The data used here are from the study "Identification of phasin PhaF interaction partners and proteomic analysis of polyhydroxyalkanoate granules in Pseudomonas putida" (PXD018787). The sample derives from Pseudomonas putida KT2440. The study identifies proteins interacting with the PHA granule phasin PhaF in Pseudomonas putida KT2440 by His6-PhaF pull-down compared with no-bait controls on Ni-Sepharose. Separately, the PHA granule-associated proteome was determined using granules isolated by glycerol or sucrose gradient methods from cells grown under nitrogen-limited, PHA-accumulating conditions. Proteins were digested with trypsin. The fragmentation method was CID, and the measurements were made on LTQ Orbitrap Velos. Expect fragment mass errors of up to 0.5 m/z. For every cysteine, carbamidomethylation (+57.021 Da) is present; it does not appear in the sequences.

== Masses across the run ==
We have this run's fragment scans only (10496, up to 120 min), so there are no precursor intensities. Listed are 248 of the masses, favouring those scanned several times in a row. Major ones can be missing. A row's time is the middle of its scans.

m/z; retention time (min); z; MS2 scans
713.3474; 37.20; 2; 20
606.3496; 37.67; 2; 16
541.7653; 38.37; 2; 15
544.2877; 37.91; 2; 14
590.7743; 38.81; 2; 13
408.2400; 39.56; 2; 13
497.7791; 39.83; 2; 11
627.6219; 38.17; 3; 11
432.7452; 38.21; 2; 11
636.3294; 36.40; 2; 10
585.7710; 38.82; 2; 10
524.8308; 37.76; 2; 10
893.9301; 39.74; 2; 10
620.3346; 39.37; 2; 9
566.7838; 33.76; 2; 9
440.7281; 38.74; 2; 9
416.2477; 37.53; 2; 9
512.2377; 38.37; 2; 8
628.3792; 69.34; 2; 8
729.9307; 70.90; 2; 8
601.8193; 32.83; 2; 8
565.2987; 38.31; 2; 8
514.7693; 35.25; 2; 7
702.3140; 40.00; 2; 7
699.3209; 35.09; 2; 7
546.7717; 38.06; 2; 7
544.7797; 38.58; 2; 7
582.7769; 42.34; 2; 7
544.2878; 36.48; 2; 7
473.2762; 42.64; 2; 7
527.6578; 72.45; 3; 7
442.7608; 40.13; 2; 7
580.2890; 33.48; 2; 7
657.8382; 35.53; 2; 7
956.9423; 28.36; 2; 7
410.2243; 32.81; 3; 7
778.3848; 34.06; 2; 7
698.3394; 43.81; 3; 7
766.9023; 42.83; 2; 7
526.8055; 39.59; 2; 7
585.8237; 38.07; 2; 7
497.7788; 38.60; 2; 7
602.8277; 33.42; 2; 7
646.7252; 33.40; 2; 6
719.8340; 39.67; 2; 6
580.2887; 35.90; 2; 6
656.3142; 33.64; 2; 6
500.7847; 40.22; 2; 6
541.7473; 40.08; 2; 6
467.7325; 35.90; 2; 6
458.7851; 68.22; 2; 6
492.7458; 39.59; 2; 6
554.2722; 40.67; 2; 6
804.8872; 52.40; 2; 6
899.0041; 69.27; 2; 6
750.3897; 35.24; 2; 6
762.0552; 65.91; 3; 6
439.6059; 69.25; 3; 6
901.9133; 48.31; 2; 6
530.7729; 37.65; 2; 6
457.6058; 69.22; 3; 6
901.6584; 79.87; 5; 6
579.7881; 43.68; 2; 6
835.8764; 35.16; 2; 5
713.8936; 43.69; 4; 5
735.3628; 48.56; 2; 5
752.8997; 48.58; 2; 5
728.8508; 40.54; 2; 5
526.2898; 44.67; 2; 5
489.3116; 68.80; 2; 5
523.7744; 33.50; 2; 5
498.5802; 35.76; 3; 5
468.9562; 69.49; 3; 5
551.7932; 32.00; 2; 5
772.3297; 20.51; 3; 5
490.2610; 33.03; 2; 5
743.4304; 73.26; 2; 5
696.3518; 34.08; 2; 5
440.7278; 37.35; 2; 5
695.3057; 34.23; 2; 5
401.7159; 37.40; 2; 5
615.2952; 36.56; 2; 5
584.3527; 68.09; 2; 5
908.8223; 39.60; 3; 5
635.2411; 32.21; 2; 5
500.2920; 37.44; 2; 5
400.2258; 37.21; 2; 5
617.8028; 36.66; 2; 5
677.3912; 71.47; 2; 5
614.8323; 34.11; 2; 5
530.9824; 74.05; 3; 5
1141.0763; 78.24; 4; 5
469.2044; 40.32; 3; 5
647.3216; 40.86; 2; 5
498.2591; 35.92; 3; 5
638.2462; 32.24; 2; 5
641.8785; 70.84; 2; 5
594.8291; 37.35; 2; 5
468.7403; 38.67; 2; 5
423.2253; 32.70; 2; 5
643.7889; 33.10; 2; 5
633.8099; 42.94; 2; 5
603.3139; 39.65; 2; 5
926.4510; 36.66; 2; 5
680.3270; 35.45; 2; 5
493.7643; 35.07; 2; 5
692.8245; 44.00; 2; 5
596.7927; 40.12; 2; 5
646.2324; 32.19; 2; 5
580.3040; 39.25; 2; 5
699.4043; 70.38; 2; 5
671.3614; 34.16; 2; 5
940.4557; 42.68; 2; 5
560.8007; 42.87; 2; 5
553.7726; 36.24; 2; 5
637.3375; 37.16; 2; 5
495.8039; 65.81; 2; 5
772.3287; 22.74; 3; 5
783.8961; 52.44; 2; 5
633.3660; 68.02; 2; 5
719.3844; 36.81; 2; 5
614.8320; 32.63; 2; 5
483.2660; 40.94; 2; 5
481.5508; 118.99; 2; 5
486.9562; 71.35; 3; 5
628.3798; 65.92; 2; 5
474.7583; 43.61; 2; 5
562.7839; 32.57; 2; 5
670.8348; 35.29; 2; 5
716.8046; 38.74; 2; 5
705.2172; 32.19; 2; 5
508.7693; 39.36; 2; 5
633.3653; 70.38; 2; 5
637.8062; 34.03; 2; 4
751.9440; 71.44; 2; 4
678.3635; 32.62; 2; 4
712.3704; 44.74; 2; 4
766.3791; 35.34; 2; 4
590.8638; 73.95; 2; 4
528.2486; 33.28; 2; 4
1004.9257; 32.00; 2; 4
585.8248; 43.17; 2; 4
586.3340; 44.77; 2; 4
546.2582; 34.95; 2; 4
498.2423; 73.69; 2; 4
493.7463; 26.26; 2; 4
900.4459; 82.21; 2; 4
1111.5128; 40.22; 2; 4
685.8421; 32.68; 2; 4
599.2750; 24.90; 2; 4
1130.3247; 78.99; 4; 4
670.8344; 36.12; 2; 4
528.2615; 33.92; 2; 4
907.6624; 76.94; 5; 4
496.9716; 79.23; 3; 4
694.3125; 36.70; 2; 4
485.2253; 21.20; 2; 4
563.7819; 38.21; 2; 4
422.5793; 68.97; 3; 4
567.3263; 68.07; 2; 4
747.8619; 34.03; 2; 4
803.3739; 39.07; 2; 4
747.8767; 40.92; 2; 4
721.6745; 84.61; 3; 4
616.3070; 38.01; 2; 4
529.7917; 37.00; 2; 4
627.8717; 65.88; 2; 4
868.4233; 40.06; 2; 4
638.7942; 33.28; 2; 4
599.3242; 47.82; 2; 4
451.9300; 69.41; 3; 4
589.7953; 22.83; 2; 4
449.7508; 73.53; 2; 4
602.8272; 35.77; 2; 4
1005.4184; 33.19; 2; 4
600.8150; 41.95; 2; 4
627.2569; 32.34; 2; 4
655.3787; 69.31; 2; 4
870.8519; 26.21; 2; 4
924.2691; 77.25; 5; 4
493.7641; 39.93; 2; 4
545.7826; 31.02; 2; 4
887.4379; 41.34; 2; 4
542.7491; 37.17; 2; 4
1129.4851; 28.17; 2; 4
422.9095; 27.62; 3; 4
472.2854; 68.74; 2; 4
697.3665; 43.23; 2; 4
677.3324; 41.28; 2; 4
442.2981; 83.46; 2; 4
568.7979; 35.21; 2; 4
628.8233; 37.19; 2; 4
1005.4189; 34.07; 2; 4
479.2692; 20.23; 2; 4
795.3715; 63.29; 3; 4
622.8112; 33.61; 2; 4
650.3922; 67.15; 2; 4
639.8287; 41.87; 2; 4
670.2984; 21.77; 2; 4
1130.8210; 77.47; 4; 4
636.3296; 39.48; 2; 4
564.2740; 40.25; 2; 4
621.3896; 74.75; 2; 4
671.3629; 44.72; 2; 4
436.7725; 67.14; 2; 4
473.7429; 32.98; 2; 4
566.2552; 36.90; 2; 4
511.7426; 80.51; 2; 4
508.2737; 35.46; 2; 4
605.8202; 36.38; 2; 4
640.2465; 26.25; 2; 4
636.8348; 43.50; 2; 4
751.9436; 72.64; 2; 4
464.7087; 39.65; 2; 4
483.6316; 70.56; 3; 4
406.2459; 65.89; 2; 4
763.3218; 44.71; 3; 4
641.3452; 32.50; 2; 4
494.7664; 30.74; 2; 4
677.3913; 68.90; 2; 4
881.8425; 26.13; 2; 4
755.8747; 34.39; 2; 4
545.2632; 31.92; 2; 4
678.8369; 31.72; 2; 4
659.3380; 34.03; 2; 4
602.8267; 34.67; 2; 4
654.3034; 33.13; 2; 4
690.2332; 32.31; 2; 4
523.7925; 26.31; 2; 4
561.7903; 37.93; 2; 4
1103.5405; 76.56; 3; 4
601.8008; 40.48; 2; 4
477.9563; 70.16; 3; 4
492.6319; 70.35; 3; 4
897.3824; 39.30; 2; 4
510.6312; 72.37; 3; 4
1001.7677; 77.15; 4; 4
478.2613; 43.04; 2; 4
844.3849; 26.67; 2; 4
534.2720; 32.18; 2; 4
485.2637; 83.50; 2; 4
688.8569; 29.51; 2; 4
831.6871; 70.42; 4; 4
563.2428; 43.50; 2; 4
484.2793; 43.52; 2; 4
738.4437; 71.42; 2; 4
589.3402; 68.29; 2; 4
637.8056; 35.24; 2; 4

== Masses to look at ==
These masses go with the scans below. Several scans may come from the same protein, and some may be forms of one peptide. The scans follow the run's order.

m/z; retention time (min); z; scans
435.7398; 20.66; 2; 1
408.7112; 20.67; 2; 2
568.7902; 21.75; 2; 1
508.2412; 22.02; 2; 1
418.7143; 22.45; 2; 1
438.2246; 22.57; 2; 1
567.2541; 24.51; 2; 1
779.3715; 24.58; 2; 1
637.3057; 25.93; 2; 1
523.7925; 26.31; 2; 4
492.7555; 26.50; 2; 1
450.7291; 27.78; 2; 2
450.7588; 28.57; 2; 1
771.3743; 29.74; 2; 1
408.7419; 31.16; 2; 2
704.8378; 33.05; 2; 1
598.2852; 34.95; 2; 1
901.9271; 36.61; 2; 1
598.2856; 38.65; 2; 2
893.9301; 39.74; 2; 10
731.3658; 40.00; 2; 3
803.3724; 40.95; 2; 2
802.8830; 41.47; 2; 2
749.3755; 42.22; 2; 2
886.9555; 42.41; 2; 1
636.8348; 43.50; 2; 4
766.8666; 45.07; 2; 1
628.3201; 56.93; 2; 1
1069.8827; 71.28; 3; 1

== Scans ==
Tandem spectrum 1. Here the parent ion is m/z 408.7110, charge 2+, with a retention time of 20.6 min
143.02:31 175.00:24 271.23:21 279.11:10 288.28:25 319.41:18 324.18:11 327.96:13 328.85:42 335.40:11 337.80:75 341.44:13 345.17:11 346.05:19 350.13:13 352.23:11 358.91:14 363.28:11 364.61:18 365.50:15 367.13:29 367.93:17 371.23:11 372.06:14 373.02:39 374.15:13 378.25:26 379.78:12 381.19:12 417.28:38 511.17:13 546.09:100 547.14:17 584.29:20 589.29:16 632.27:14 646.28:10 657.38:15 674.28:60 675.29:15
Explained peaks: 175.00 [y1 +R]; 288.28 [y2 +L]; 417.28 [y3 +E]; 546.09 [y4 +E]; 674.28 [y5 +Q]; 337.80 [y5^2+]; 373.02 [y6^2+ +A]; 143.02 [b2 +AA]; 271.23 [b3 +Q]; 511.17 [b5-18]; 547.14 [y4 M+1]; 675.29 [y5 M+1]
Peptide matches:
  AAQEELR | secure, 98%
From: Exopolysaccharide transport protein (PP_3127, Q88I74)

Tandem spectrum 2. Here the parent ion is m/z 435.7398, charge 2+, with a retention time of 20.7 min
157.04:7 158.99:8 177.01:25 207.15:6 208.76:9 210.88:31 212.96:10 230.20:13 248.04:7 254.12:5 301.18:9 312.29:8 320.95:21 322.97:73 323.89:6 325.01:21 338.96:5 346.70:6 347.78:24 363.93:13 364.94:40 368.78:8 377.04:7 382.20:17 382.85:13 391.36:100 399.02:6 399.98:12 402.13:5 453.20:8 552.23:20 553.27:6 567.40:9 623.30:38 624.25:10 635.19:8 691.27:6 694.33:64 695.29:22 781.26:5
Explained peaks: 177.01 [y2 +SA]; 248.04 [y3 +A]; 254.12 [b2 +RP]; 325.01 [b3 +A]; 453.20 [b4 +Q]; 552.23 [b5 +V]; 623.30 [b6 +A]; 312.29 [b6^2+]; 694.33 [b7 +A]; 347.78 [b7^2+]; 781.26 [b8 +S]; 391.36 [b8^2+]; 158.99 [y2-18]; 301.18 [y4-18]; 553.27 [b5 M+1]; 624.25 [b6 M+1]; 695.29 [b7 M+1]
Peptide matches:
  RPAQVAASA | secure, 99%
From: Putrescine transport system permease protein PotI (spuH, Q88CK3)

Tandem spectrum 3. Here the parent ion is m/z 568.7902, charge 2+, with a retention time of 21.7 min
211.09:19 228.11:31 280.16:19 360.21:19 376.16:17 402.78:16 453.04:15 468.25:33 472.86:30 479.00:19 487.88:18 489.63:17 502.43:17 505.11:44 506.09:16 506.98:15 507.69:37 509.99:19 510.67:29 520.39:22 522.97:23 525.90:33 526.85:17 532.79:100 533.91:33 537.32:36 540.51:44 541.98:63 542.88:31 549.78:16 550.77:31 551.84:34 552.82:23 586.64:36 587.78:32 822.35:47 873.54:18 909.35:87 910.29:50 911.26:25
Explained peaks: 505.11 [y5]; 822.35 [y8 +TDT]; 909.35 [y9 +S]; 228.11 [b2 +VQ]; 402.78 [y8-18^2+]; 211.09 [b2-17]; 506.09 [y5 M+1]; 910.29 [y9 M+1]
Peptide matches:
  VQSTDTTVTGK | probable, 90%
From: Uncharacterized protein (PP_4115, Q88FI1)

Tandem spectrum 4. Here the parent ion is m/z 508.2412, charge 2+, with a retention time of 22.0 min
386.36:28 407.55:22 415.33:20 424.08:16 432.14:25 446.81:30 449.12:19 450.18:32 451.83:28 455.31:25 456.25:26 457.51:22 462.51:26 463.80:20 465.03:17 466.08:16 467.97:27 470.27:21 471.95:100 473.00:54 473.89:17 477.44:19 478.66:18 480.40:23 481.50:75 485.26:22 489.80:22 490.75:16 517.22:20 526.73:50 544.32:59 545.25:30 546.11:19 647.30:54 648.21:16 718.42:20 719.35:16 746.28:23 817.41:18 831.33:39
Explained peaks: 544.32 [y6]; 831.33 [y9 +GDD]; 451.83 [y10^2+ +A]; 471.95 [b5]
Peptide matches:
  LAGDDPGGSAR | probable, 90%
From: YhdP central domain-containing protein (PP_0938, Q88PB2)

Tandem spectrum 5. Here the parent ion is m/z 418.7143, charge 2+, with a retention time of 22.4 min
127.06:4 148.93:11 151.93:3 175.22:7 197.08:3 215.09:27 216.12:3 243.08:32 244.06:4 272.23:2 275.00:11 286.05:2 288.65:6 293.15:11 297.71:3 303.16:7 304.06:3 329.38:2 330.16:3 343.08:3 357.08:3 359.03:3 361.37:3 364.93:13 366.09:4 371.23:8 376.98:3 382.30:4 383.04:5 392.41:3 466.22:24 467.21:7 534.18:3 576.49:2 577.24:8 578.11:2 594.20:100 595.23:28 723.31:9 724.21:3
Explained peaks: 175.22 [y1 +R]; 303.16 [y3 +AG]; 466.22 [y4 +Y]; 594.20 [y6 +GA]; 297.71 [y6^2+]; 723.31 [y7 +E]; 243.08 [b2 +LE]; 371.23 [b4 +GA]; 534.18 [b5 +Y]; 286.05 [y3-17]; 272.23 [a3]; 215.09 [a2 or y2-17]; 577.24 [y6-17 or a6]; 467.21 [y4 M+1]; 595.23 [y6 M+1]; 724.21 [y7 M+1]
Peptide matches:
  LEGAYAGR | secure, 99%
From: YhdP central domain-containing protein (PP_0938, Q88PB2)

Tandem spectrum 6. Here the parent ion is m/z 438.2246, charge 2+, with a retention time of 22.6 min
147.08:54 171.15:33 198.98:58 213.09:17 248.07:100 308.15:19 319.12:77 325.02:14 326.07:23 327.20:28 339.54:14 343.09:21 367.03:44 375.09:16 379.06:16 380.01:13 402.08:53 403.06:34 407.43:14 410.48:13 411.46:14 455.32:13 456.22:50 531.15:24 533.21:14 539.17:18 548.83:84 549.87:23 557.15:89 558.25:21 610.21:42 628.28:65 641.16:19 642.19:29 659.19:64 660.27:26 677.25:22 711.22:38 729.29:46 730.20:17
Explained peaks: 147.08 [y1 +Q]; 248.07 [y2 +T]; 319.12 [y3 +A]; 677.25 [y6 +QET]; 198.98 [b2 +VV]; 327.20 [b3 +Q]; 456.22 [b4 +E]; 557.15 [b5 +T]; 628.28 [b6 +A]; 729.29 [b7 +T]; 531.15 [y5-18]; 539.17 [b5-18]; 171.15 [a2]; 558.25 [b5 M+1]; 730.20 [b7 M+1]
Peptide matches:
  VVQETATQ | secure, 99%
From: Small-conductance mechanosensitive channel (PP_1353, Q88N63)

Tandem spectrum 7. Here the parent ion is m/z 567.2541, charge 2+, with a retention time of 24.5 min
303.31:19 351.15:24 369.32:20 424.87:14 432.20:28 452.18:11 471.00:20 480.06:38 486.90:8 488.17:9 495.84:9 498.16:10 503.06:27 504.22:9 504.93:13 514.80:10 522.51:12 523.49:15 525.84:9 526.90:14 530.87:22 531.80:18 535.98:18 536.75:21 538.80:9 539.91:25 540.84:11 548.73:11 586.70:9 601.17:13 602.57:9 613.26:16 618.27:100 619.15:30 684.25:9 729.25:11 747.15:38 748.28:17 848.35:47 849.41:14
Explained peaks: 303.31 [y2 +QR]; 432.20 [y3 +E]; 618.27 [y5 +DA]; 747.15 [y6 +E]; 848.35 [y7 +T]; 424.87 [y7^2+]; 729.25 [y6-18]; 498.16 [b5-18]; 613.26 [b6-18]; 684.25 [b7-18]; 503.06 [y4 or y9^2+]; 619.15 [y5 M+1]; 748.28 [y6 M+1]; 849.41 [y7 M+1]
Peptide matches:
  EGVTEDAEQR | secure, 99%
From: ATP-grasp domain-containing protein (PP_2330, Q88KG0)

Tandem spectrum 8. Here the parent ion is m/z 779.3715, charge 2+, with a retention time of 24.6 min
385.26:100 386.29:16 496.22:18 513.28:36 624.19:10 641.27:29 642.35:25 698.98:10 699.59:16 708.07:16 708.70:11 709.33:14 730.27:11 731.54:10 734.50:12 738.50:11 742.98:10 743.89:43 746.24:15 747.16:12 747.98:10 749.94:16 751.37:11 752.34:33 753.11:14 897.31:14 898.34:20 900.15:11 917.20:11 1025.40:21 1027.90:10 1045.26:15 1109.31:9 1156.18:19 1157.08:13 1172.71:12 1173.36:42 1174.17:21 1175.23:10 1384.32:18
Explained peaks: 385.26 [y3 +PLR]; 513.28 [y4 +Q]; 641.27 [y5 +Q]; 897.31 [y7 +QQ]; 1025.40 [y8 +Q]; 1172.71 [y9 +M(+15.99)]; 743.89 [y12^2+ +AQD]; 917.20 [b8]; 1045.26 [b9 +Q]; 1173.36 [b10 +Q]; 496.22 [y4-17]; 624.19 [y5-17]; 752.34 [y6-17]; 900.15 [b8-17]; 386.29 [y3 M+1]; 1174.17 [b10 M+1]
Peptide matches:
  AAQDM(+15.99)QQQQQPLR | secure, 99%
From: Protein HflK (hflK, Q88DD5)

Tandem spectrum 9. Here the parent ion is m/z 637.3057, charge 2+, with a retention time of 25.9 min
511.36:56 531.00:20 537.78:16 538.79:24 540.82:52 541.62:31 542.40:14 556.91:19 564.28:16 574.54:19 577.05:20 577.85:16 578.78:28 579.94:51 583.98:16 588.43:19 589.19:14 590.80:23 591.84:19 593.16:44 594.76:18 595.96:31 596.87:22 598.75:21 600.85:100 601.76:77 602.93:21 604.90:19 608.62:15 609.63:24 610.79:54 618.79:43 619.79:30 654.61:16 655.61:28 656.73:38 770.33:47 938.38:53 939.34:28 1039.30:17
Explained peaks: 770.33 [y8]; 938.38 [y10 +PA]; 1039.30 [y11 +T]; 939.34 [y10 M+1]
Peptide matches:
  SM(+15.99)TPAPAEASAPK | probable, 90%
From: Alpha-2-macroglobulin (yfhM, Q88QC4)

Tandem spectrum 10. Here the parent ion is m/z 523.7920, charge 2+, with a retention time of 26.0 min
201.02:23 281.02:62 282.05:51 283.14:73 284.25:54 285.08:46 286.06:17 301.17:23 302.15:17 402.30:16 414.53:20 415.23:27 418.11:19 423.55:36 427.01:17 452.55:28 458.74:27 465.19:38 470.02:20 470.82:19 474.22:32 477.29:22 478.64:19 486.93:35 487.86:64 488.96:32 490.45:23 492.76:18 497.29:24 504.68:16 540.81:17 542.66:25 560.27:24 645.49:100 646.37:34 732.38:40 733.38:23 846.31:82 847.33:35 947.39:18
Explained peaks: 645.49 [y7]; 732.38 [y8 +S]; 846.31 [y9 +N]; 423.55 [y9^2+]; 947.39 [y10 +T]; 474.22 [y10^2+]; 201.02 [b2 +VT]; 402.30 [b4 +NS]; 646.37 [y7 M+1]; 733.38 [y8 M+1]; 847.33 [y9 M+1]
Peptide matches:
  VTNSGGTALVK | secure, 98%
From: Long-chain-fatty-acid--CoA ligase (fadD-II, Q88EB6)

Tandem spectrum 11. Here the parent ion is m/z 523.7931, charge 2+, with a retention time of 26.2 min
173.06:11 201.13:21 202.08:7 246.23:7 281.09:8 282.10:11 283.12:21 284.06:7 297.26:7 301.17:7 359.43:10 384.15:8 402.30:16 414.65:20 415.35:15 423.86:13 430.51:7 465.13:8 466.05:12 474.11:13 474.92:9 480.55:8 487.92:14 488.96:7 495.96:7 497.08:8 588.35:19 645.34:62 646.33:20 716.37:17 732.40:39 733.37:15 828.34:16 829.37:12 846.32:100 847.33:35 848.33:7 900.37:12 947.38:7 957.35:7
Same precursor as scan 10 and at about the same time. Recurring here: that scan's b2, b4, y7, y8, y9, y9^2+, y10 and y10^2+.
Explained peaks: 246.23 [y2 +VK]; 359.43 [y3 +L]; 430.51 [y4 +A]; 588.35 [y6 +GT]; 645.34 [y7 +G]; 732.40 [y8 +S]; 846.32 [y9 +N]; 423.86 [y9^2+]; 947.38 [y10 +T]; 474.11 [y10^2+]; 201.13 [b2 +VT]; 402.30 [b4 +NS]; 900.37 [b10]; 297.26 [b3-18]; 384.15 [b4-18]; 173.06 [a2]; 646.33 [y7 M+1]; 733.37 [y8 M+1]; 847.33 [y9 M+1]
Peptide matches:
  VTNSGGTALVK | secure, 99%
From: Long-chain-fatty-acid--CoA ligase (fadD-II, Q88EB6)

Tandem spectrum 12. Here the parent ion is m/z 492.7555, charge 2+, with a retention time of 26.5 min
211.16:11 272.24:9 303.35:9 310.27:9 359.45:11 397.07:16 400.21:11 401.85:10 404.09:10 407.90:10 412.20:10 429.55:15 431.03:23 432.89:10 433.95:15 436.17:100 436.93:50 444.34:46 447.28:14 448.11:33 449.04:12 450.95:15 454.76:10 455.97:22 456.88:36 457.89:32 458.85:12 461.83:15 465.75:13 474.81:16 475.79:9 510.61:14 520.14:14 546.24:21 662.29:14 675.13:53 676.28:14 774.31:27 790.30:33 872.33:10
Explained peaks: 431.03 [y3 +QQR]; 546.24 [y4 +D]; 675.13 [y5 +E]; 774.31 [y6 +V]; 436.17 [y7^2+ +P]; 211.16 [b2 +LP]; 310.27 [b3 +V]; 676.28 [y5 M+1]
Peptide matches:
  LPVEDQQR | secure, 98%
From: Bacterial virulence domain-containing protein (PP_1201, Q88NK6)

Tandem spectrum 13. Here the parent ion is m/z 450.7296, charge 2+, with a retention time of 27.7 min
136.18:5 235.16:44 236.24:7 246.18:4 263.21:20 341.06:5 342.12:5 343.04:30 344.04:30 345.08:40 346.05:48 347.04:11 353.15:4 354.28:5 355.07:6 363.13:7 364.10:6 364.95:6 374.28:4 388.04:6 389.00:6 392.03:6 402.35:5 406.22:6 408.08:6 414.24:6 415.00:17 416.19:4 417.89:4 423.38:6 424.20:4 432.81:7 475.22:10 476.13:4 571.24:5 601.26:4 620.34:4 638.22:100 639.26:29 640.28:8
Explained peaks: 246.18 [y2 +AR]; 374.28 [y3 +Q]; 475.22 [y4 +T]; 638.22 [y5 +Y]; 263.21 [b2 +YV]; 620.34 [y5-18]; 408.08 [b3-18]; 235.16 [a2]; 476.13 [y4 M+1]; 639.26 [y5 M+1]
Peptide matches:
  YVYTQAR | probable, 95%
From: ABC transporter (PP_1737, Q88M38)

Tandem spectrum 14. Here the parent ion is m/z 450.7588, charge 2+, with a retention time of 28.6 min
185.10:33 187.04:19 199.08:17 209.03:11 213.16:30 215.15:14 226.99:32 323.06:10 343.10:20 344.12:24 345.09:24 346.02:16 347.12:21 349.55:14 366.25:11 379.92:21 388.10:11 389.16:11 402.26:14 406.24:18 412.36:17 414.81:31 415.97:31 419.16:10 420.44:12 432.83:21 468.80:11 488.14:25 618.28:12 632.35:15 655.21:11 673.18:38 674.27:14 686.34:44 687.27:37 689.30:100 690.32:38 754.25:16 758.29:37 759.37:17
Explained peaks: 687.27 [y6]; 344.12 [y6^2+]; 758.29 [y7 +A]; 343.10 [b4]; 655.21 [b7 +QLA]; 754.25 [b8 +V]; 759.37 [y7 M+1]
Peptide matches:
  AAAEQLAVK | probable, 85%
  something else | outside chance, 15%
From: Transcriptional regulator, TetR family (PP_5006, Q88D22)

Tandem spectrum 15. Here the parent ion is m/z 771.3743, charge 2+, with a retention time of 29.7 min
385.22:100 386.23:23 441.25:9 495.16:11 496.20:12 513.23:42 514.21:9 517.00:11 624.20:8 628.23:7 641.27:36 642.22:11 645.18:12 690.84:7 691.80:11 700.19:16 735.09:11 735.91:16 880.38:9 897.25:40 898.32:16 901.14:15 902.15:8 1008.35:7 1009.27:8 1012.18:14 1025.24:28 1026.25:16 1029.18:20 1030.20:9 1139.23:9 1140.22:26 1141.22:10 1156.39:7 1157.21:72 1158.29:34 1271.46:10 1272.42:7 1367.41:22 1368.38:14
Relative to scan 8, the neutral mass is about 15.99 Da lighter. The peaks in common include scan 8's y5, y7 and y8. Moved by the same mass, divided by the ion's charge: scan 8's b8 to 901.14, b9 to 1029.18, b10 to 1157.21, y9 to 1156.39, y12^2+ to 735.91.
Explained peaks: 641.27 [y5]; 897.25 [y7 +QQ]; 1025.24 [y8 +Q]; 1156.39 [y9 +M]; 1271.46 [y10 +D]; 700.19 [y11^2+ +Q]; 735.91 [y12^2+ +A]; 517.00 [b5]; 645.18 [b6 +Q]; 901.14 [b8 +QQ]; 1029.18 [b9 +Q]; 1157.21 [b10 +Q]; 1367.41 [b12 +PL]; 495.16 [y4-18]; 496.20 [y4-17]; 624.20 [y5-17]; 1008.35 [y8-17]; 628.23 [b6-17]; 1012.18 [b9-17]; 1140.22 [b10-17]; 385.22 [y3 or y6^2+]; 513.23 [y4 or y8^2+]; 1139.23 [b10-18 or y9-17]; 642.22 [y5 M+1]; 898.32 [y7 M+1]; 902.15 [b8 M+1]; 1026.25 [y8 M+1]; 1030.20 [b9 M+1]; 1141.22 [b10-17 M+1]; 1158.29 [b10 M+1]; 1272.42 [y10 M+1]; 1368.38 [b12 M+1]
Peptide matches:
  AAQDMQQQQQPLR | secure, 99%
From: Protein HflK (hflK, Q88DD5)

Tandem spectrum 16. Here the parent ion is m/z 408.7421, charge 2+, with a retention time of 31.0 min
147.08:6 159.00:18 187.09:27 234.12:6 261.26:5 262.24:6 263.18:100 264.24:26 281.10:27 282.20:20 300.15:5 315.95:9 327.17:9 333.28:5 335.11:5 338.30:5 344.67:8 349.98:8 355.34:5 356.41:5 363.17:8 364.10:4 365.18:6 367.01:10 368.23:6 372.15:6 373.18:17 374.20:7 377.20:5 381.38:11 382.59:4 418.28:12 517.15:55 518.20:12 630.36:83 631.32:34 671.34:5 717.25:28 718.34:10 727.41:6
Explained peaks: 147.08 [y1 +K]; 418.28 [y4 +EAA]; 517.15 [y5 +V]; 630.36 [y6 +I]; 315.95 [y6^2+]; 717.25 [y7 +S]; 187.09 [b2 +VS]; 300.15 [b3 +I]; 159.00 [a2]; 518.20 [y5 M+1]; 631.32 [y6 M+1]; 718.34 [y7 M+1]
Peptide matches:
  VSIVEAAK | probable, 90%
From: Gamma-glutamylputrescine oxidase (puuB, Q88K44)

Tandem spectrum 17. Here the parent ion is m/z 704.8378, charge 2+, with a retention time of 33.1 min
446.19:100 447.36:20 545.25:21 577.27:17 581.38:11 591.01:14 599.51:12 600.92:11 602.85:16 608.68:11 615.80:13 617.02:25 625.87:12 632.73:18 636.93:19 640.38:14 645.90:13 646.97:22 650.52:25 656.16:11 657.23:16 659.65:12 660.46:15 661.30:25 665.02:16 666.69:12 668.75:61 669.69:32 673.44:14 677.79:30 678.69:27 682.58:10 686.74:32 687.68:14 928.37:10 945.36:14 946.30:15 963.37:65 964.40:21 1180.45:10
Explained peaks: 446.19 [y4]; 545.25 [y5 +V]; 963.37 [b9]; 945.36 [b9-18]; 946.30 [b9-17]; 447.36 [y4 M+1]; 964.40 [b9 M+1]
Peptide matches:
  TQM(+15.99)LTDSAVPSSR | probable, 90%
From: Lipoprotein (PP_1322, Q88N90)

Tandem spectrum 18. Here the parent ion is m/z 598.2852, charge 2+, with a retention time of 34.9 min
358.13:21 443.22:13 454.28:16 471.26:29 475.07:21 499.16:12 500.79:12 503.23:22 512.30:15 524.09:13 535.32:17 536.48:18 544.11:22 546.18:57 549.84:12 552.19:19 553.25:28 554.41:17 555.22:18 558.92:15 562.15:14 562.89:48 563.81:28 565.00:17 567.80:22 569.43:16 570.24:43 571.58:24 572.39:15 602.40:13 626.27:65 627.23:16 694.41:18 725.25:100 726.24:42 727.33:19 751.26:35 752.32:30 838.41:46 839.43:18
Explained peaks: 626.27 [y5]; 725.25 [y6 +V]; 838.41 [y7 +I]; 358.13 [b4]; 471.26 [b5 +I]; 570.24 [b6 +V]; 552.19 [b6-18]; 553.25 [b6-17]; 443.22 [a5]; 512.30 [y4 or y9^2+]; 627.23 [y5 M+1]; 726.24 [y6 M+1]; 839.43 [y7 M+1]
Peptide matches:
  N(+0.98)GGQIVNSYSR | favoured, 80%
  NGGQ(+0.98)IVNSYSR | outside chance, 5%
  something else | outside chance, 15%
Localization is not certain.
From: Gamma-glutamylputrescine oxidase (puuB, Q88K44)

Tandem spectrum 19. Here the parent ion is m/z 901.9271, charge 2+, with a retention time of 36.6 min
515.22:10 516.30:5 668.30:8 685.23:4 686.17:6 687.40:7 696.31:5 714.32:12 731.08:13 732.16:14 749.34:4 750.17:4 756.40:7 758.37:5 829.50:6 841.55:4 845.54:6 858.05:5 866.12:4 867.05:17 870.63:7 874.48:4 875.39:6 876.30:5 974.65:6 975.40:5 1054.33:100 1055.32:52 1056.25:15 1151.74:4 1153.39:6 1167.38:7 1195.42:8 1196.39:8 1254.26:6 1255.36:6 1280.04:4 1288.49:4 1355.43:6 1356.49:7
Explained peaks: 515.22 [y5]; 687.40 [y7 +TA]; 758.37 [y8 +A]; 1054.33 [y12]; 1167.38 [y13 +L]; 714.32 [y16^2+ +ATS]; 749.34 [b7]; 1288.49 [b14]; 731.08 [b7-18]; 732.16 [b7-17]; 516.30 [y5 M+1]; 1055.32 [y12 M+1]
Peptide matches:
  M(+15.99)DNATSLPAGAATAPAAEK | secure, 99%
From: Alpha-ketoglutarate permease (kgtP, Q88N16)

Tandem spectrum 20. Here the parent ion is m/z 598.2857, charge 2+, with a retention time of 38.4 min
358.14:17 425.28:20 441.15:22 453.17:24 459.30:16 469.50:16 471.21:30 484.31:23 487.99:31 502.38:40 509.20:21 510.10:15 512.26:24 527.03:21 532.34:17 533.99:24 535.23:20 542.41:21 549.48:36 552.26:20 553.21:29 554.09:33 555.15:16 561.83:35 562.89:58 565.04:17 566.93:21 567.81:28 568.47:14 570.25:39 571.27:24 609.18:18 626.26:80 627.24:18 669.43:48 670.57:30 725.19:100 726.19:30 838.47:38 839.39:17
Explained peaks: 425.28 [y3 +YSR]; 512.26 [y4 +S]; 626.26 [y5 +N]; 725.19 [y6 +V]; 838.47 [y7 +I]; 358.14 [b4]; 471.21 [b5 +I]; 570.25 [b6 +V]; 453.17 [b5-18]; 552.26 [b6-18]; 553.21 [b6-17]; 627.24 [y5 M+1]; 726.19 [y6 M+1]; 839.39 [y7 M+1]
Peptide matches:
  N(+0.98)GGQIVNSYSR | probable, 90%
  NGGQ(+0.98)IVNSYSR | outside chance, 10%
Localization is not certain.
From: Gamma-glutamylputrescine oxidase (puuB, Q88K44)

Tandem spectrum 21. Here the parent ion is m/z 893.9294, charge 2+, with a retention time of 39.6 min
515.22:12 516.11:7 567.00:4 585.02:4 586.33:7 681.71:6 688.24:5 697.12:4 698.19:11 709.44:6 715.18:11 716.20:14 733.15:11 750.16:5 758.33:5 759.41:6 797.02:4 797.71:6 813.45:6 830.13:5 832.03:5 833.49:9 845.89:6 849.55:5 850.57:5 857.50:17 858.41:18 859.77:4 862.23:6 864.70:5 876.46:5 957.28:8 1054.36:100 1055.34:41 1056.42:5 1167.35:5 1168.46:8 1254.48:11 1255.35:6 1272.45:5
Against scan 19, this peptide measures about 16.00 Da lighter. Shared peaks include that scan's y5, y8, y12 and y13. Shifted by that mass: scan 19's b7 to 733.15, b14 to 1272.45.
Explained peaks: 515.22 [y5]; 586.33 [y6 +A]; 758.33 [y8 +AT]; 957.28 [y11 +AGA]; 1054.36 [y12 +P]; 1167.35 [y13 +L]; 1254.48 [y14 +S]; 733.15 [b7]; 830.13 [b8 +P]; 1272.45 [b14]; 715.18 [b7-18]; 716.20 [b7-17]; 1055.34 [y12 M+1]
Peptide matches:
  MDNATSLPAGAATAPAAEK | probable, 90%
From: Alpha-ketoglutarate permease (kgtP, Q88N16)

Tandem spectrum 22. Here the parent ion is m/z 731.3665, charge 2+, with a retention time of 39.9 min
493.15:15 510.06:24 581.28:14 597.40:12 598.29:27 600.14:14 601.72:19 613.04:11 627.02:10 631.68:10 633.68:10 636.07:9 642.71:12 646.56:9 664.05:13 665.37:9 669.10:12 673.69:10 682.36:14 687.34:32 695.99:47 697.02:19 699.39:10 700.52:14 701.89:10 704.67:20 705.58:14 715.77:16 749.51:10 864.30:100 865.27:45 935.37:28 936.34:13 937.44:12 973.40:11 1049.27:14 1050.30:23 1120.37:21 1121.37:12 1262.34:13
Explained peaks: 864.30 [y8]; 935.37 [y9 +A]; 1049.27 [y10 +N]; 1120.37 [y11 +A]; 1262.34 [y13 +AA]; 631.68 [y13^2+]; 695.99 [y14^2+ +Q]; 510.06 [y4 or b6-17]; 936.34 [y9 M+1]; 1121.37 [y11 M+1]
Peptide matches:
  AQAAANAPLGSSFEK | secure, 99%
From: Lipoprotein (PP_5304, Q88C79)

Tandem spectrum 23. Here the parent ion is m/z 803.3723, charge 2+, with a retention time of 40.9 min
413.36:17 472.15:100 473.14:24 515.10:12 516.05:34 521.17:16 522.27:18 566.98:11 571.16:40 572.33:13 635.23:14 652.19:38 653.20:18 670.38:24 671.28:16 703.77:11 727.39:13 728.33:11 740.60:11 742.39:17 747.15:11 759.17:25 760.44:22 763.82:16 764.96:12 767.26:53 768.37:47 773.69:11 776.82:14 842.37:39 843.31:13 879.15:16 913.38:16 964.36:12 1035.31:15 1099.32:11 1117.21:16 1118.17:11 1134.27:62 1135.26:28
Explained peaks: 472.15 [y4]; 571.16 [y5 +V]; 670.38 [y6 +V]; 727.39 [y7 +G]; 842.37 [y8 +N(+0.98)]; 913.38 [y9 +A]; 879.15 [b8]; 1035.31 [b10 +GV]; 1134.27 [b11 +V]; 747.15 [b7-17]; 473.14 [y4 M+1]; 572.33 [y5 M+1]; 843.31 [y8 M+1]; 1135.26 [b11 M+1]
Peptide matches:
  NQAESYAN(+0.98)GVVPEAR | probable, 85%
  something else | outside chance, 15%
From: Protein HflK (hflK, Q88DD5)

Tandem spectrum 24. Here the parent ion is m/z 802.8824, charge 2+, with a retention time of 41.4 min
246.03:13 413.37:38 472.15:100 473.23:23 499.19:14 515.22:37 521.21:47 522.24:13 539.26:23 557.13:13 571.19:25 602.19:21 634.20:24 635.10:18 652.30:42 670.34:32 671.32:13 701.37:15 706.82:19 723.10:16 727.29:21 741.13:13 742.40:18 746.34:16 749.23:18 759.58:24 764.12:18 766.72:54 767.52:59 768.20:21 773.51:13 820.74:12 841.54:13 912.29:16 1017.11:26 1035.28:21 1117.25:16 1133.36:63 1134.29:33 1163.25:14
Compared with scan 23, this peptide measures about 0.98 Da lighter. Recurring here: scan 23's y4, y5, y6 and y7.
Explained peaks: 246.03 [y2 +AR]; 472.15 [y4 +PE]; 571.19 [y5 +V]; 670.34 [y6 +V]; 727.29 [y7 +G]; 912.29 [y9 +AN]; 764.12 [b7]; 1133.36 [b11]; 652.30 [y6-18]; 473.23 [y4 M+1]; 671.32 [y6 M+1]; 1134.29 [b11 M+1]
Peptide matches:
  NQAESYANGVVPEAR | secure, 99%
From: Protein HflK (hflK, Q88DD5)

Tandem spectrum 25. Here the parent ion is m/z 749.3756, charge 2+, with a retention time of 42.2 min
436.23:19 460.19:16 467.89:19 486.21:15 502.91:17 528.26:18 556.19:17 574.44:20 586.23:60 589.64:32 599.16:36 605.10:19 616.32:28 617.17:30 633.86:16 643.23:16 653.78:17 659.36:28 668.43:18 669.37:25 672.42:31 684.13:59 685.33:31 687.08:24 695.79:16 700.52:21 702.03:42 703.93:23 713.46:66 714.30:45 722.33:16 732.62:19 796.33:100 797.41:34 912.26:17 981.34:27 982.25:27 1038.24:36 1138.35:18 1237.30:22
Explained peaks: 586.23 [y5]; 796.33 [y7 +PL]; 981.34 [y9 +GQ]; 1038.24 [y10 +G]; 460.19 [b5]; 702.03 [b8 +GGQ]; 912.26 [b10 +PL]; 1138.35 [b12 +PE]; 1237.30 [b13 +V]; 556.19 [b7-18]; 684.13 [b8-18]; 797.41 [y7 M+1]
Peptide matches:
  GSDSLGGQPLPEVNK | secure, 99%
From: Membrane fusion protein (MFP) family protein (PP_0166, Q88RG4)

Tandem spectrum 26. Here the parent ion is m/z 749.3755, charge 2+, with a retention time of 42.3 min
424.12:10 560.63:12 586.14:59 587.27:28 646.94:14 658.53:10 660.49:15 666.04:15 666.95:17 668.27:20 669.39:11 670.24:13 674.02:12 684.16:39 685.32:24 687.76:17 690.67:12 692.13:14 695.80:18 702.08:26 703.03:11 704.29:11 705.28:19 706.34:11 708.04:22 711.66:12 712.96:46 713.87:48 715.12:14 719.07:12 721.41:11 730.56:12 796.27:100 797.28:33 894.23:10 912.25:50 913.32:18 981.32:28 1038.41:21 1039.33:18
Same precursor as scan 25 and at about the same time. Recurring here: scan 25's b8, b10, y5, y7, y9 and y10.
Explained peaks: 586.14 [y5]; 796.27 [y7 +PL]; 981.32 [y9 +GQ]; 1038.41 [y10 +G]; 702.08 [b8]; 912.25 [b10 +PL]; 684.16 [b8-18]; 894.23 [b10-18]; 587.27 [y5 M+1]; 703.03 [b8 M+1]; 797.28 [y7 M+1]; 913.32 [b10 M+1]; 1039.33 [y10 M+1]
Peptide matches:
  GSDSLGGQPLPEVNK | probable, 90%
From: Membrane fusion protein (MFP) family protein (PP_0166, Q88RG4)

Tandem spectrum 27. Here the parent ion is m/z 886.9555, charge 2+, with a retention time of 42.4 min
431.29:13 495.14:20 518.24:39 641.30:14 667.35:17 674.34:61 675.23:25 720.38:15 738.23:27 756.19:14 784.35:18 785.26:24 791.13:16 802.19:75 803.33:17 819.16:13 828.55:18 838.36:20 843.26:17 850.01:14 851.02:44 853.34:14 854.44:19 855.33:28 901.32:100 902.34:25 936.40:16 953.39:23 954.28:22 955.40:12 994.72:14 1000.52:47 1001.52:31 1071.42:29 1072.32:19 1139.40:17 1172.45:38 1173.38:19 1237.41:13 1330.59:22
Explained peaks: 431.29 [y4]; 518.24 [y5 +S]; 674.34 [y7 +GV]; 802.19 [y8 +Q]; 901.32 [y9 +V]; 1000.52 [y10 +V]; 1071.42 [y11 +A]; 1172.45 [y12 +T]; 1330.59 [y14 +SA]; 784.35 [y8-18]; 785.26 [y8-17]; 756.19 [b8-17]; 855.33 [b9-17]; 953.39 [b10-18]; 1139.40 [b12-17]; 1237.41 [b13-18]; 675.23 [y7 M+1]; 803.33 [y8 M+1]; 902.34 [y9 M+1]; 1001.52 [y10 M+1]; 1072.32 [y11 M+1]; 1173.38 [y12 M+1]
Peptide matches:
  QEANSATAVVQGVSGVQK | secure, 99%
From: Lipoprotein (PP_1322, Q88N90)

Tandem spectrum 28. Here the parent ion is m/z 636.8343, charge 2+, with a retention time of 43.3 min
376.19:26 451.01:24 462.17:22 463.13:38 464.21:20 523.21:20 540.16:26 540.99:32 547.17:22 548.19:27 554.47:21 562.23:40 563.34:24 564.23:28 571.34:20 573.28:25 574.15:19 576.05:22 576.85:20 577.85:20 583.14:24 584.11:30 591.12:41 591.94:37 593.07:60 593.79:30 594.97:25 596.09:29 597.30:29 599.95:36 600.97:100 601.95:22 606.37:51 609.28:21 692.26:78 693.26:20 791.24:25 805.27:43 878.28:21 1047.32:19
Explained peaks: 462.17 [y4]; 591.12 [y5 +E]; 692.26 [y6 +T]; 805.27 [y7 +L]; 1047.32 [y9 +LE]; 451.01 [b4-17]; 564.23 [b5-17]; 693.26 [y6 M+1]
Peptide matches:
  QPLELTESVEK | secure, 99%
From: Small ribosomal subunit protein uS9 (rpsI, Q88N96)

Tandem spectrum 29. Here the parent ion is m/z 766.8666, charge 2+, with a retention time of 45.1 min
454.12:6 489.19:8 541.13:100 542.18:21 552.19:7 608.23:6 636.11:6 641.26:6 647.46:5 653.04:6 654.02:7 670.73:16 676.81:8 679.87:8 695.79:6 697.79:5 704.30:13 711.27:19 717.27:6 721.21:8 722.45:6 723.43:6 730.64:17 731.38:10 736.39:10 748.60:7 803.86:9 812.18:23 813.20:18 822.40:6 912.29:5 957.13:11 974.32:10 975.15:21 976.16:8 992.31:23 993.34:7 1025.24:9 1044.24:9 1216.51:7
Explained peaks: 541.13 [y5]; 711.27 [y7 +GL]; 812.18 [y8 +T]; 721.21 [b7]; 992.31 [b10 +TGL]; 636.11 [y6-18]; 974.32 [b10-18]; 542.18 [y5 M+1]; 993.34 [b10 M+1]
Peptide matches:
  FSDTGNVTGLPGPDR | probable, 90%
From: Lipoprotein (PP_5304, Q88C79)

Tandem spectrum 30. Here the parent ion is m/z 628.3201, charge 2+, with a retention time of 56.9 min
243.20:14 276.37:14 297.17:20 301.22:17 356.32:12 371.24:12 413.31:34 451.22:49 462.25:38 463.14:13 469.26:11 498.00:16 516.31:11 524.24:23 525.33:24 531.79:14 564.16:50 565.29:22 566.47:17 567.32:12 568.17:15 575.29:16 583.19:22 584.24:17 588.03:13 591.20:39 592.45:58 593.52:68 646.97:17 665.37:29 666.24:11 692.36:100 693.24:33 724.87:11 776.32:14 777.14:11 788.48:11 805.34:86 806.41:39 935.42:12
Relative to scan 28, this peptide measures about 17.03 Da lighter. The peaks in common include scan 28's y4, y5, y6 and y7.
Explained peaks: 462.25 [y4]; 591.20 [y5 +E]; 692.36 [y6 +T]; 805.34 [y7 +L]; 524.24 [y9^2+ +LE]; 451.22 [b4]; 564.16 [b5 +L]; 665.37 [b6 +T]; 776.32 [b7-18]; 463.14 [y4 M+1]; 565.29 [b5 M+1]; 666.24 [b6 M+1]; 693.24 [y6 M+1]; 806.41 [y7 M+1]
Peptide matches:
  (-17.03)-QPLELTESVEK | secure, 99%
From: Small ribosomal subunit protein uS9 (rpsI, Q88N96)

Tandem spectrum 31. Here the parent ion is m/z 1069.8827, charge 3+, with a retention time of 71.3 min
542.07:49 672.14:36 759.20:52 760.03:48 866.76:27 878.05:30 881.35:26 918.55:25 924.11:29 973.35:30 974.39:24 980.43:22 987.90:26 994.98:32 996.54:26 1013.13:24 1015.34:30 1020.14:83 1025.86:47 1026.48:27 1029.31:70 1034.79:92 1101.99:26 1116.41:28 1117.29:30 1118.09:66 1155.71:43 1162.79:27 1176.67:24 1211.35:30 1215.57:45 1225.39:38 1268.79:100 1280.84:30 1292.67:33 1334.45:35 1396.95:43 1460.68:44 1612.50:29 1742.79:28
Explained peaks: 672.14 [y7]; 759.20 [y8 +S]; 1029.31 [y12]; 1116.41 [y13 +S]; 1215.57 [y14 +V]; 1155.71 [y23^2+]; 994.98 [y29^3+]; 996.54 [b17^2+]; 1225.39 [b23^2+]; 1268.79 [b24^2+ +S]; 1396.95 [b27^2+ +GQA]; 1460.68 [b29^2+ +GA]; 881.35 [b8-17]; 980.43 [b9-17]; 1612.50 [b14-17]; 987.90 [b17-18^2+]
Peptide matches:
  QPLELTESVEKFDIYVTVSGGGVSGQAGAIR | probable, 90%
From: Small ribosomal subunit protein uS9 (rpsI, Q88N96)

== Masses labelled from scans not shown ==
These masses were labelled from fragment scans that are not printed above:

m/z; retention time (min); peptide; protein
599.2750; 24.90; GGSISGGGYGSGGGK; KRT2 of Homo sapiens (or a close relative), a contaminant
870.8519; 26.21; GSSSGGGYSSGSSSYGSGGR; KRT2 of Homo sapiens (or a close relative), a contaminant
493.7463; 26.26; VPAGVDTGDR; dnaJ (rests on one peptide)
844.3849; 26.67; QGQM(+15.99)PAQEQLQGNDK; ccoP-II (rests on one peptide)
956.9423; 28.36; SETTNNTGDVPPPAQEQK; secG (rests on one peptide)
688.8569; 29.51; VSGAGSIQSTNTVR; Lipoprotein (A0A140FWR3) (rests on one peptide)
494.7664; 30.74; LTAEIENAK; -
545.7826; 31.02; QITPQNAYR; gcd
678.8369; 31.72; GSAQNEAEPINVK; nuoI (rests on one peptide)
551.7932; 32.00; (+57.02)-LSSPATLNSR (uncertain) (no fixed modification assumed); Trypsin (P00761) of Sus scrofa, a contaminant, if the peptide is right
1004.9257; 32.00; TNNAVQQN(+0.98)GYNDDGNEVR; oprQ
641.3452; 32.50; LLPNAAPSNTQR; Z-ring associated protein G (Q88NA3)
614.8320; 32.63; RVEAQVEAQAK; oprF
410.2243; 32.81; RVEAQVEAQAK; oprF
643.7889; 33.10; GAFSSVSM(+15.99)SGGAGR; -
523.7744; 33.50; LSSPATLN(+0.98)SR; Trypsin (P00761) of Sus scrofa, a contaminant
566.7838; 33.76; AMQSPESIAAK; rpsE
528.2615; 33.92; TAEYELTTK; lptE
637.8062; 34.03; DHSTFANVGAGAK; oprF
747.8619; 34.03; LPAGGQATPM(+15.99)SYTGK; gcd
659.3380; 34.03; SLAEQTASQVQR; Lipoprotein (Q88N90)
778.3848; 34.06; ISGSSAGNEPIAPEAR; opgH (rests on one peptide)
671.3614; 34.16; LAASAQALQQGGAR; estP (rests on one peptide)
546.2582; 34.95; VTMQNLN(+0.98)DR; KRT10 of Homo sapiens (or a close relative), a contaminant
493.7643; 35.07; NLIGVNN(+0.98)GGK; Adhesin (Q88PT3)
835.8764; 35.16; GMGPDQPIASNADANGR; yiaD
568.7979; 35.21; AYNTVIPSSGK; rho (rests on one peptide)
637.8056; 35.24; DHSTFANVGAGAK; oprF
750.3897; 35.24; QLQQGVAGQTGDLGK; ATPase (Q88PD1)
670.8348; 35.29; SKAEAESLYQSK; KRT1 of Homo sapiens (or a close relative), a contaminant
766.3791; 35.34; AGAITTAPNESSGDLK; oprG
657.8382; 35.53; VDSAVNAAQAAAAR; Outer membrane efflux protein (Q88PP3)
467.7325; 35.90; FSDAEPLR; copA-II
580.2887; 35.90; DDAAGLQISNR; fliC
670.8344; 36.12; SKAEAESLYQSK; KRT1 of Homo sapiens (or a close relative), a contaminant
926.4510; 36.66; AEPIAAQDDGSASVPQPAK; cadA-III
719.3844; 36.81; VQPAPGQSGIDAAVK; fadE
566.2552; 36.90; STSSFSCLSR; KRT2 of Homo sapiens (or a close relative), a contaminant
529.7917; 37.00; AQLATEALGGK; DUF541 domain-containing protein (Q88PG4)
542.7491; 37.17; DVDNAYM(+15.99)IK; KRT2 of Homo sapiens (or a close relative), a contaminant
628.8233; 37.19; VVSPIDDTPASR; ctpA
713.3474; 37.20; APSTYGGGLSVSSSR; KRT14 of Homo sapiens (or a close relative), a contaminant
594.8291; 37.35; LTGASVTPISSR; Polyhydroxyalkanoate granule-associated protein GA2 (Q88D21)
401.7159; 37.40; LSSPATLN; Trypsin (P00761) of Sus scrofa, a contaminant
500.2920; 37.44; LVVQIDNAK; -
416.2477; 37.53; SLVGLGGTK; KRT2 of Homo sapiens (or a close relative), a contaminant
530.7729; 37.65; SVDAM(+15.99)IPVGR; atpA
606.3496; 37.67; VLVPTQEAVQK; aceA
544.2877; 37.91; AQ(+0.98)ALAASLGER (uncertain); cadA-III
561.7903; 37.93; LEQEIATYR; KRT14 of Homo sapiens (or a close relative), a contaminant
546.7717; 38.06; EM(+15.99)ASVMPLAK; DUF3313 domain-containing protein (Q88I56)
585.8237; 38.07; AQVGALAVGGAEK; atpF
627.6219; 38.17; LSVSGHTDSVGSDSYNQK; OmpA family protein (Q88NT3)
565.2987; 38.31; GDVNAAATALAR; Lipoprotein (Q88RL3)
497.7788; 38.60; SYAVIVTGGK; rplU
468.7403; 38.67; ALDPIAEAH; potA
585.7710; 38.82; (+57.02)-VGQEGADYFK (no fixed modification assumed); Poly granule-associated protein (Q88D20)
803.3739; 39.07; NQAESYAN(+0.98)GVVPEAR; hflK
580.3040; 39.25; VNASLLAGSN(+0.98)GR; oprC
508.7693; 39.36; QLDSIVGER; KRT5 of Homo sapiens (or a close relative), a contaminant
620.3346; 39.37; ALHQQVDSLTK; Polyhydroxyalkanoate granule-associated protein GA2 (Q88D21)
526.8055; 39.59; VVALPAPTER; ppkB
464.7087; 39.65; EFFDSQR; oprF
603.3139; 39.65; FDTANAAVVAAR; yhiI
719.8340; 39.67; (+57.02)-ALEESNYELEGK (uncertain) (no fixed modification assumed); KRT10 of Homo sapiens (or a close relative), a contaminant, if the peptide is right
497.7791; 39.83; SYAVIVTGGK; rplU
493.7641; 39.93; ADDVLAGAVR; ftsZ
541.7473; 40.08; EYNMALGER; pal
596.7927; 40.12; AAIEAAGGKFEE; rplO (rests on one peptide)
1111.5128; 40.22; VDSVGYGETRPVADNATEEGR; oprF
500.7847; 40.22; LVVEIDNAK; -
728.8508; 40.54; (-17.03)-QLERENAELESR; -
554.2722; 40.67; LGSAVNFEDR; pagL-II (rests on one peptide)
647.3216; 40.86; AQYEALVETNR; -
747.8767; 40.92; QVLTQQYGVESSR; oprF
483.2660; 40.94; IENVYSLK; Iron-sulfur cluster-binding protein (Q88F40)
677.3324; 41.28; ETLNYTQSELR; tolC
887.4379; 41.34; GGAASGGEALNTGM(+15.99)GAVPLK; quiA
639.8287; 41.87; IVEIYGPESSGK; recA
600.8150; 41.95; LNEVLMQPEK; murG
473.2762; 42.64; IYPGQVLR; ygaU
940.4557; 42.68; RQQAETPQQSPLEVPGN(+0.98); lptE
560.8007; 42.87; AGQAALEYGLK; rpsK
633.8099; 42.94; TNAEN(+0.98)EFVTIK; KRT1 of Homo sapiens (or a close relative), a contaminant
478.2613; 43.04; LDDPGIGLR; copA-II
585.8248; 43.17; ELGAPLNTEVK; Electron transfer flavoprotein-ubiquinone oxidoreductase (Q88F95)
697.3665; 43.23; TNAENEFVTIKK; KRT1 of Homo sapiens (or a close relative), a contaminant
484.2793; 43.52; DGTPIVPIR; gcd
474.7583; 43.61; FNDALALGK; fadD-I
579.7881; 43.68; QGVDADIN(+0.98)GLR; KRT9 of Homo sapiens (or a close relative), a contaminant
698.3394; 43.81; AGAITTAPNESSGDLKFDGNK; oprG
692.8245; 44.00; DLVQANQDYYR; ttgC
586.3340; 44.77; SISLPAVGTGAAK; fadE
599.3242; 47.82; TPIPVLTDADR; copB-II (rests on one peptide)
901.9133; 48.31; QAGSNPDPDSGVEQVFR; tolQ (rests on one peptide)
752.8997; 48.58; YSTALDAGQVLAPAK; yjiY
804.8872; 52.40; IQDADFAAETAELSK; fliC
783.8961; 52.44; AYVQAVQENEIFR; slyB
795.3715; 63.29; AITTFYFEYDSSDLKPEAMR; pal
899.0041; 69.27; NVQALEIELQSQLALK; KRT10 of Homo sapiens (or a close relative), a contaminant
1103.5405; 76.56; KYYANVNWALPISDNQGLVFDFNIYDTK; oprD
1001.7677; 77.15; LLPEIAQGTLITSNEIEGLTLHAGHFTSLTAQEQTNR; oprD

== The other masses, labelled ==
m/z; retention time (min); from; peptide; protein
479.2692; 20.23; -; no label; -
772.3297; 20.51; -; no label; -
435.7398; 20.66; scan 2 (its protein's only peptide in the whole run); RPAQVAASA; spuH (rests on one peptide)
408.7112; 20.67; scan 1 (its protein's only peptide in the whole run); AAQEELR; Exopolysaccharide transport protein (Q88I74) (rests on one peptide)
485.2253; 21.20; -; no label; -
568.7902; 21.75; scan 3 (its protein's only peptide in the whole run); VQSTDTTVTGK; Uncharacterized protein (Q88FI1) (rests on one peptide)
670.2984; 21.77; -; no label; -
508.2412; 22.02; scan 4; LAGDDPGGSAR; YhdP central domain-containing protein (Q88PB2)
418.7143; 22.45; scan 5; LEGAYAGR; YhdP central domain-containing protein (Q88PB2)
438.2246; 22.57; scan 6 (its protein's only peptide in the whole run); VVQETATQ; Small-conductance mechanosensitive channel (Q88N63) (rests on one peptide)
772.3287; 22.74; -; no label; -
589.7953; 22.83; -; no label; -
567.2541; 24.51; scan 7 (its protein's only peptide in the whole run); EGVTEDAEQR; ATP-grasp domain-containing protein (Q88KG0) (rests on one peptide)
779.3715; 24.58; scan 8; AAQDM(+15.99)QQQQQPLR; hflK
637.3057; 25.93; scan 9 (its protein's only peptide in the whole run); SM(+15.99)TPAPAEASAPK; yfhM (rests on one peptide)
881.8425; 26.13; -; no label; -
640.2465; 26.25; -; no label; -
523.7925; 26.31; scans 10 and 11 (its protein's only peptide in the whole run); VTNSGGTALVK; fadD-II (rests on one peptide)
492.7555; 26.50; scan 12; LPVEDQQR; Bacterial virulence domain-containing protein (Q88NK6)
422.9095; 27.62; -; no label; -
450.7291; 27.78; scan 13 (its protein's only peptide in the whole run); YVYTQAR; ABC transporter (Q88M38) (rests on one peptide)
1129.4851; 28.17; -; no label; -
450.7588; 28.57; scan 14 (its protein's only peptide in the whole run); AAAEQLAVK; Transcriptional regulator, TetR family (Q88D22) (rests on one peptide)
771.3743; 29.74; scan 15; AAQDMQQQQQPLR; hflK
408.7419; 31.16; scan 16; VSIVEAAK; puuB
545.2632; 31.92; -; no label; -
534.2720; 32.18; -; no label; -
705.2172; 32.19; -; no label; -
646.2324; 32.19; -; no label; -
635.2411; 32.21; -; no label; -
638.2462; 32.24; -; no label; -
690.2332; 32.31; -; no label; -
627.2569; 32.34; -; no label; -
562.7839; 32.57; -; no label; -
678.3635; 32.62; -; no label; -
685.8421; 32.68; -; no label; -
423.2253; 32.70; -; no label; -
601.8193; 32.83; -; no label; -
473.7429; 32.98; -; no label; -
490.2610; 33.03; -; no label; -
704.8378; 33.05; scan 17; TQM(+15.99)LTDSAVPSSR; Lipoprotein (Q88N90)
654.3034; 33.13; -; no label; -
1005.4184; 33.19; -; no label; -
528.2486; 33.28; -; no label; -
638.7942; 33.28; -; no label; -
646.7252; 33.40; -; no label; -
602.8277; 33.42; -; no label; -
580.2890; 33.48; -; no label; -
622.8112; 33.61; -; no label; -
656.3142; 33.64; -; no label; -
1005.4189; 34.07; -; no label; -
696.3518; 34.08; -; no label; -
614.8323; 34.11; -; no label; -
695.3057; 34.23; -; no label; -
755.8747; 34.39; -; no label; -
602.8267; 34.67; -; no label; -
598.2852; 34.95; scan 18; N(+0.98)GGQIVNSYSR (site uncertain); puuB
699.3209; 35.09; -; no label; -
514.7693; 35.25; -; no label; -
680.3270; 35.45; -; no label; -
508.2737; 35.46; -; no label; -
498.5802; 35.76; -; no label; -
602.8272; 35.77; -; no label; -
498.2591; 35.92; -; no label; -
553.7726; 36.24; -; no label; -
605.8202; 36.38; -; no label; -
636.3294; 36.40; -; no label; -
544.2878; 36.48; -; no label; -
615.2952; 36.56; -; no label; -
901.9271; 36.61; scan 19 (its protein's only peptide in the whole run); M(+15.99)DNATSLPAGAATAPAAEK; kgtP (rests on one peptide)
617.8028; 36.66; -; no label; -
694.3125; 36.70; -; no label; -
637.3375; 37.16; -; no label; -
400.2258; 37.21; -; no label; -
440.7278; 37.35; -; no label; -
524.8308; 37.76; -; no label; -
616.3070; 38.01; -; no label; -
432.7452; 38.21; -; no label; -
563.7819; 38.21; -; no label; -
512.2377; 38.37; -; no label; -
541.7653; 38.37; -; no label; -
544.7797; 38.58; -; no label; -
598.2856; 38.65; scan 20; N(+0.98)GGQIVNSYSR (site uncertain); puuB
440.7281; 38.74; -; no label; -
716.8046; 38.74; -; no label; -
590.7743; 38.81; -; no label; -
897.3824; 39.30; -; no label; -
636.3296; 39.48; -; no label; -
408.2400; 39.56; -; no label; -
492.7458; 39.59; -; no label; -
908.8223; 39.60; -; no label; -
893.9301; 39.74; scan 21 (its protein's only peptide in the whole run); MDNATSLPAGAATAPAAEK; kgtP (rests on one peptide)
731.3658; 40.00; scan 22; AQAAANAPLGSSFEK; Lipoprotein (Q88C79)
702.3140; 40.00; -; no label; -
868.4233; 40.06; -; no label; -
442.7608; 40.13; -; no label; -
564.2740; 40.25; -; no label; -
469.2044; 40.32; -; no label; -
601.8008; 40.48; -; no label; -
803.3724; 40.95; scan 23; NQAESYAN(+0.98)GVVPEAR; hflK
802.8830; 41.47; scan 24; NQAESYANGVVPEAR; hflK
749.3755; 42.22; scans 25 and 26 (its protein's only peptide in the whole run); GSDSLGGQPLPEVNK; Membrane fusion protein (MFP) family protein (Q88RG4) (rests on one peptide)
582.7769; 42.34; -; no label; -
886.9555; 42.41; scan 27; QEANSATAVVQGVSGVQK; Lipoprotein (Q88N90)
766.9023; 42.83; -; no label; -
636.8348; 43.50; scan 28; QPLELTESVEK; rpsI
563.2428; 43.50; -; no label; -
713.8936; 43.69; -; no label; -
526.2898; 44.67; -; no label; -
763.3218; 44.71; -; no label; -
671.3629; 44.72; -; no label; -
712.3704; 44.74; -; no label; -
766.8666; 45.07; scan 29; FSDTGNVTGLPGPDR; Lipoprotein (Q88C79)
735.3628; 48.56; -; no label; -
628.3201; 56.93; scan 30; (-17.03)-QPLELTESVEK; rpsI
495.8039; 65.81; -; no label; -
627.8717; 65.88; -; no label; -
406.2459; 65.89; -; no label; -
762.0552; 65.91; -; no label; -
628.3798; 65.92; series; likely an ethoxylated polymer, one of a series 44.026 Da apart in neutral mass; -
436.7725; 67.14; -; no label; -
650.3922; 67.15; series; likely an ethoxylated polymer, one of a series 44.026 Da apart in neutral mass; -
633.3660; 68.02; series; likely an ethoxylated polymer, one of a series 44.026 Da apart in neutral mass; -
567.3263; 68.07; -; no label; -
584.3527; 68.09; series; likely an ethoxylated polymer, one of a series 44.026 Da apart in neutral mass; -
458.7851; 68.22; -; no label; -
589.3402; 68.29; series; likely an ethoxylated polymer, one of a series 44.026 Da apart in neutral mass; -
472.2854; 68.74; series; likely an ethoxylated polymer, one of a series 44.026 Da apart in neutral mass; -
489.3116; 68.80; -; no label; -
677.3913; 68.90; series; likely an ethoxylated polymer, one of a series 44.026 Da apart in neutral mass; -
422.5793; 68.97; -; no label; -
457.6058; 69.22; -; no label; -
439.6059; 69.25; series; likely an ethoxylated polymer, one of a series 44.026 Da apart in neutral mass; -
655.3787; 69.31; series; likely an ethoxylated polymer, one of a series 44.026 Da apart in neutral mass; -
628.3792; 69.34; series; likely an ethoxylated polymer, one of a series 44.026 Da apart in neutral mass; -
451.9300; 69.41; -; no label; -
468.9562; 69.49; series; likely an ethoxylated polymer, one of a series 44.026 Da apart in neutral mass; -
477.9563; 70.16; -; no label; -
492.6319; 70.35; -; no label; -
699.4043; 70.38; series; likely an ethoxylated polymer, one of a series 44.026 Da apart in neutral mass; -
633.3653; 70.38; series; likely an ethoxylated polymer, one of a series 44.026 Da apart in neutral mass; -
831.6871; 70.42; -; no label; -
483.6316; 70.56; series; likely an ethoxylated polymer, one of a series 44.026 Da apart in neutral mass; -
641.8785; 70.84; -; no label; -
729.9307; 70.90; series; likely an ethoxylated polymer, one of a series 44.026 Da apart in neutral mass; -
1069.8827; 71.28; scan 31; QPLELTESVEKFDIYVTVSGGGVSGQAGAIR; rpsI
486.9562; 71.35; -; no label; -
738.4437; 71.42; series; likely an ethoxylated polymer, one of a series 44.026 Da apart in neutral mass; -
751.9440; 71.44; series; likely an ethoxylated polymer, one of a series 44.026 Da apart in neutral mass; -
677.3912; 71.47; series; likely an ethoxylated polymer, one of a series 44.026 Da apart in neutral mass; -
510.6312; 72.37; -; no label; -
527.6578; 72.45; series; likely an ethoxylated polymer, one of a series 44.026 Da apart in neutral mass; -
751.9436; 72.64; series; likely an ethoxylated polymer, one of a series 44.026 Da apart in neutral mass; -
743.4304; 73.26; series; likely an ethoxylated polymer, one of a series 44.026 Da apart in neutral mass; -
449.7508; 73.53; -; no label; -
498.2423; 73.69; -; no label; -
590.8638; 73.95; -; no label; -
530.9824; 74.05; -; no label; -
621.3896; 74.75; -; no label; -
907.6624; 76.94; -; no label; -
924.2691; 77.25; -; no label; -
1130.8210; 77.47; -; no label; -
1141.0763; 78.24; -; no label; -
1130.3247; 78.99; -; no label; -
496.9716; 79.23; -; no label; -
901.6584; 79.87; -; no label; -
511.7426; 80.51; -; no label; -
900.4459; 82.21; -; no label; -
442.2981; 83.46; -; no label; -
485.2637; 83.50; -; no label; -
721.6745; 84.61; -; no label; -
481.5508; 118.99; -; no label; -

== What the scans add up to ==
- Scans 4 and 5: 2 peptides of YhdP central domain-containing protein (PP_0938, Q88PB2). These scans cover residues 281-288 and 899-909 of its 1273 residues.
- Scans 8, 15, 23 and 24: 2 peptides of Protein HflK (hflK, Q88DD5). These scans cover residues 269-283 and 388-400 of its 405 residues.
- Scans 16, 18 and 20: 2 peptides of Gamma-glutamylputrescine oxidase (puuB, Q88K44). These scans cover residues 55-62 and 71-81 of its 427 residues.
- Scans 17 and 27: 2 peptides of Lipoprotein (PP_1322, Q88N90). These scans cover residues 135-147 and 166-183 of its 192 residues.
- Scans 22 and 29: 2 peptides of Lipoprotein (PP_5304, Q88C79). These scans cover residues 122-136 and 161-175 of its 243 residues.
- Scans 28, 30 and 31: 2 peptides of Small ribosomal subunit protein uS9 (rpsI, Q88N96). These scans cover residues 50-80 of its 130 residues.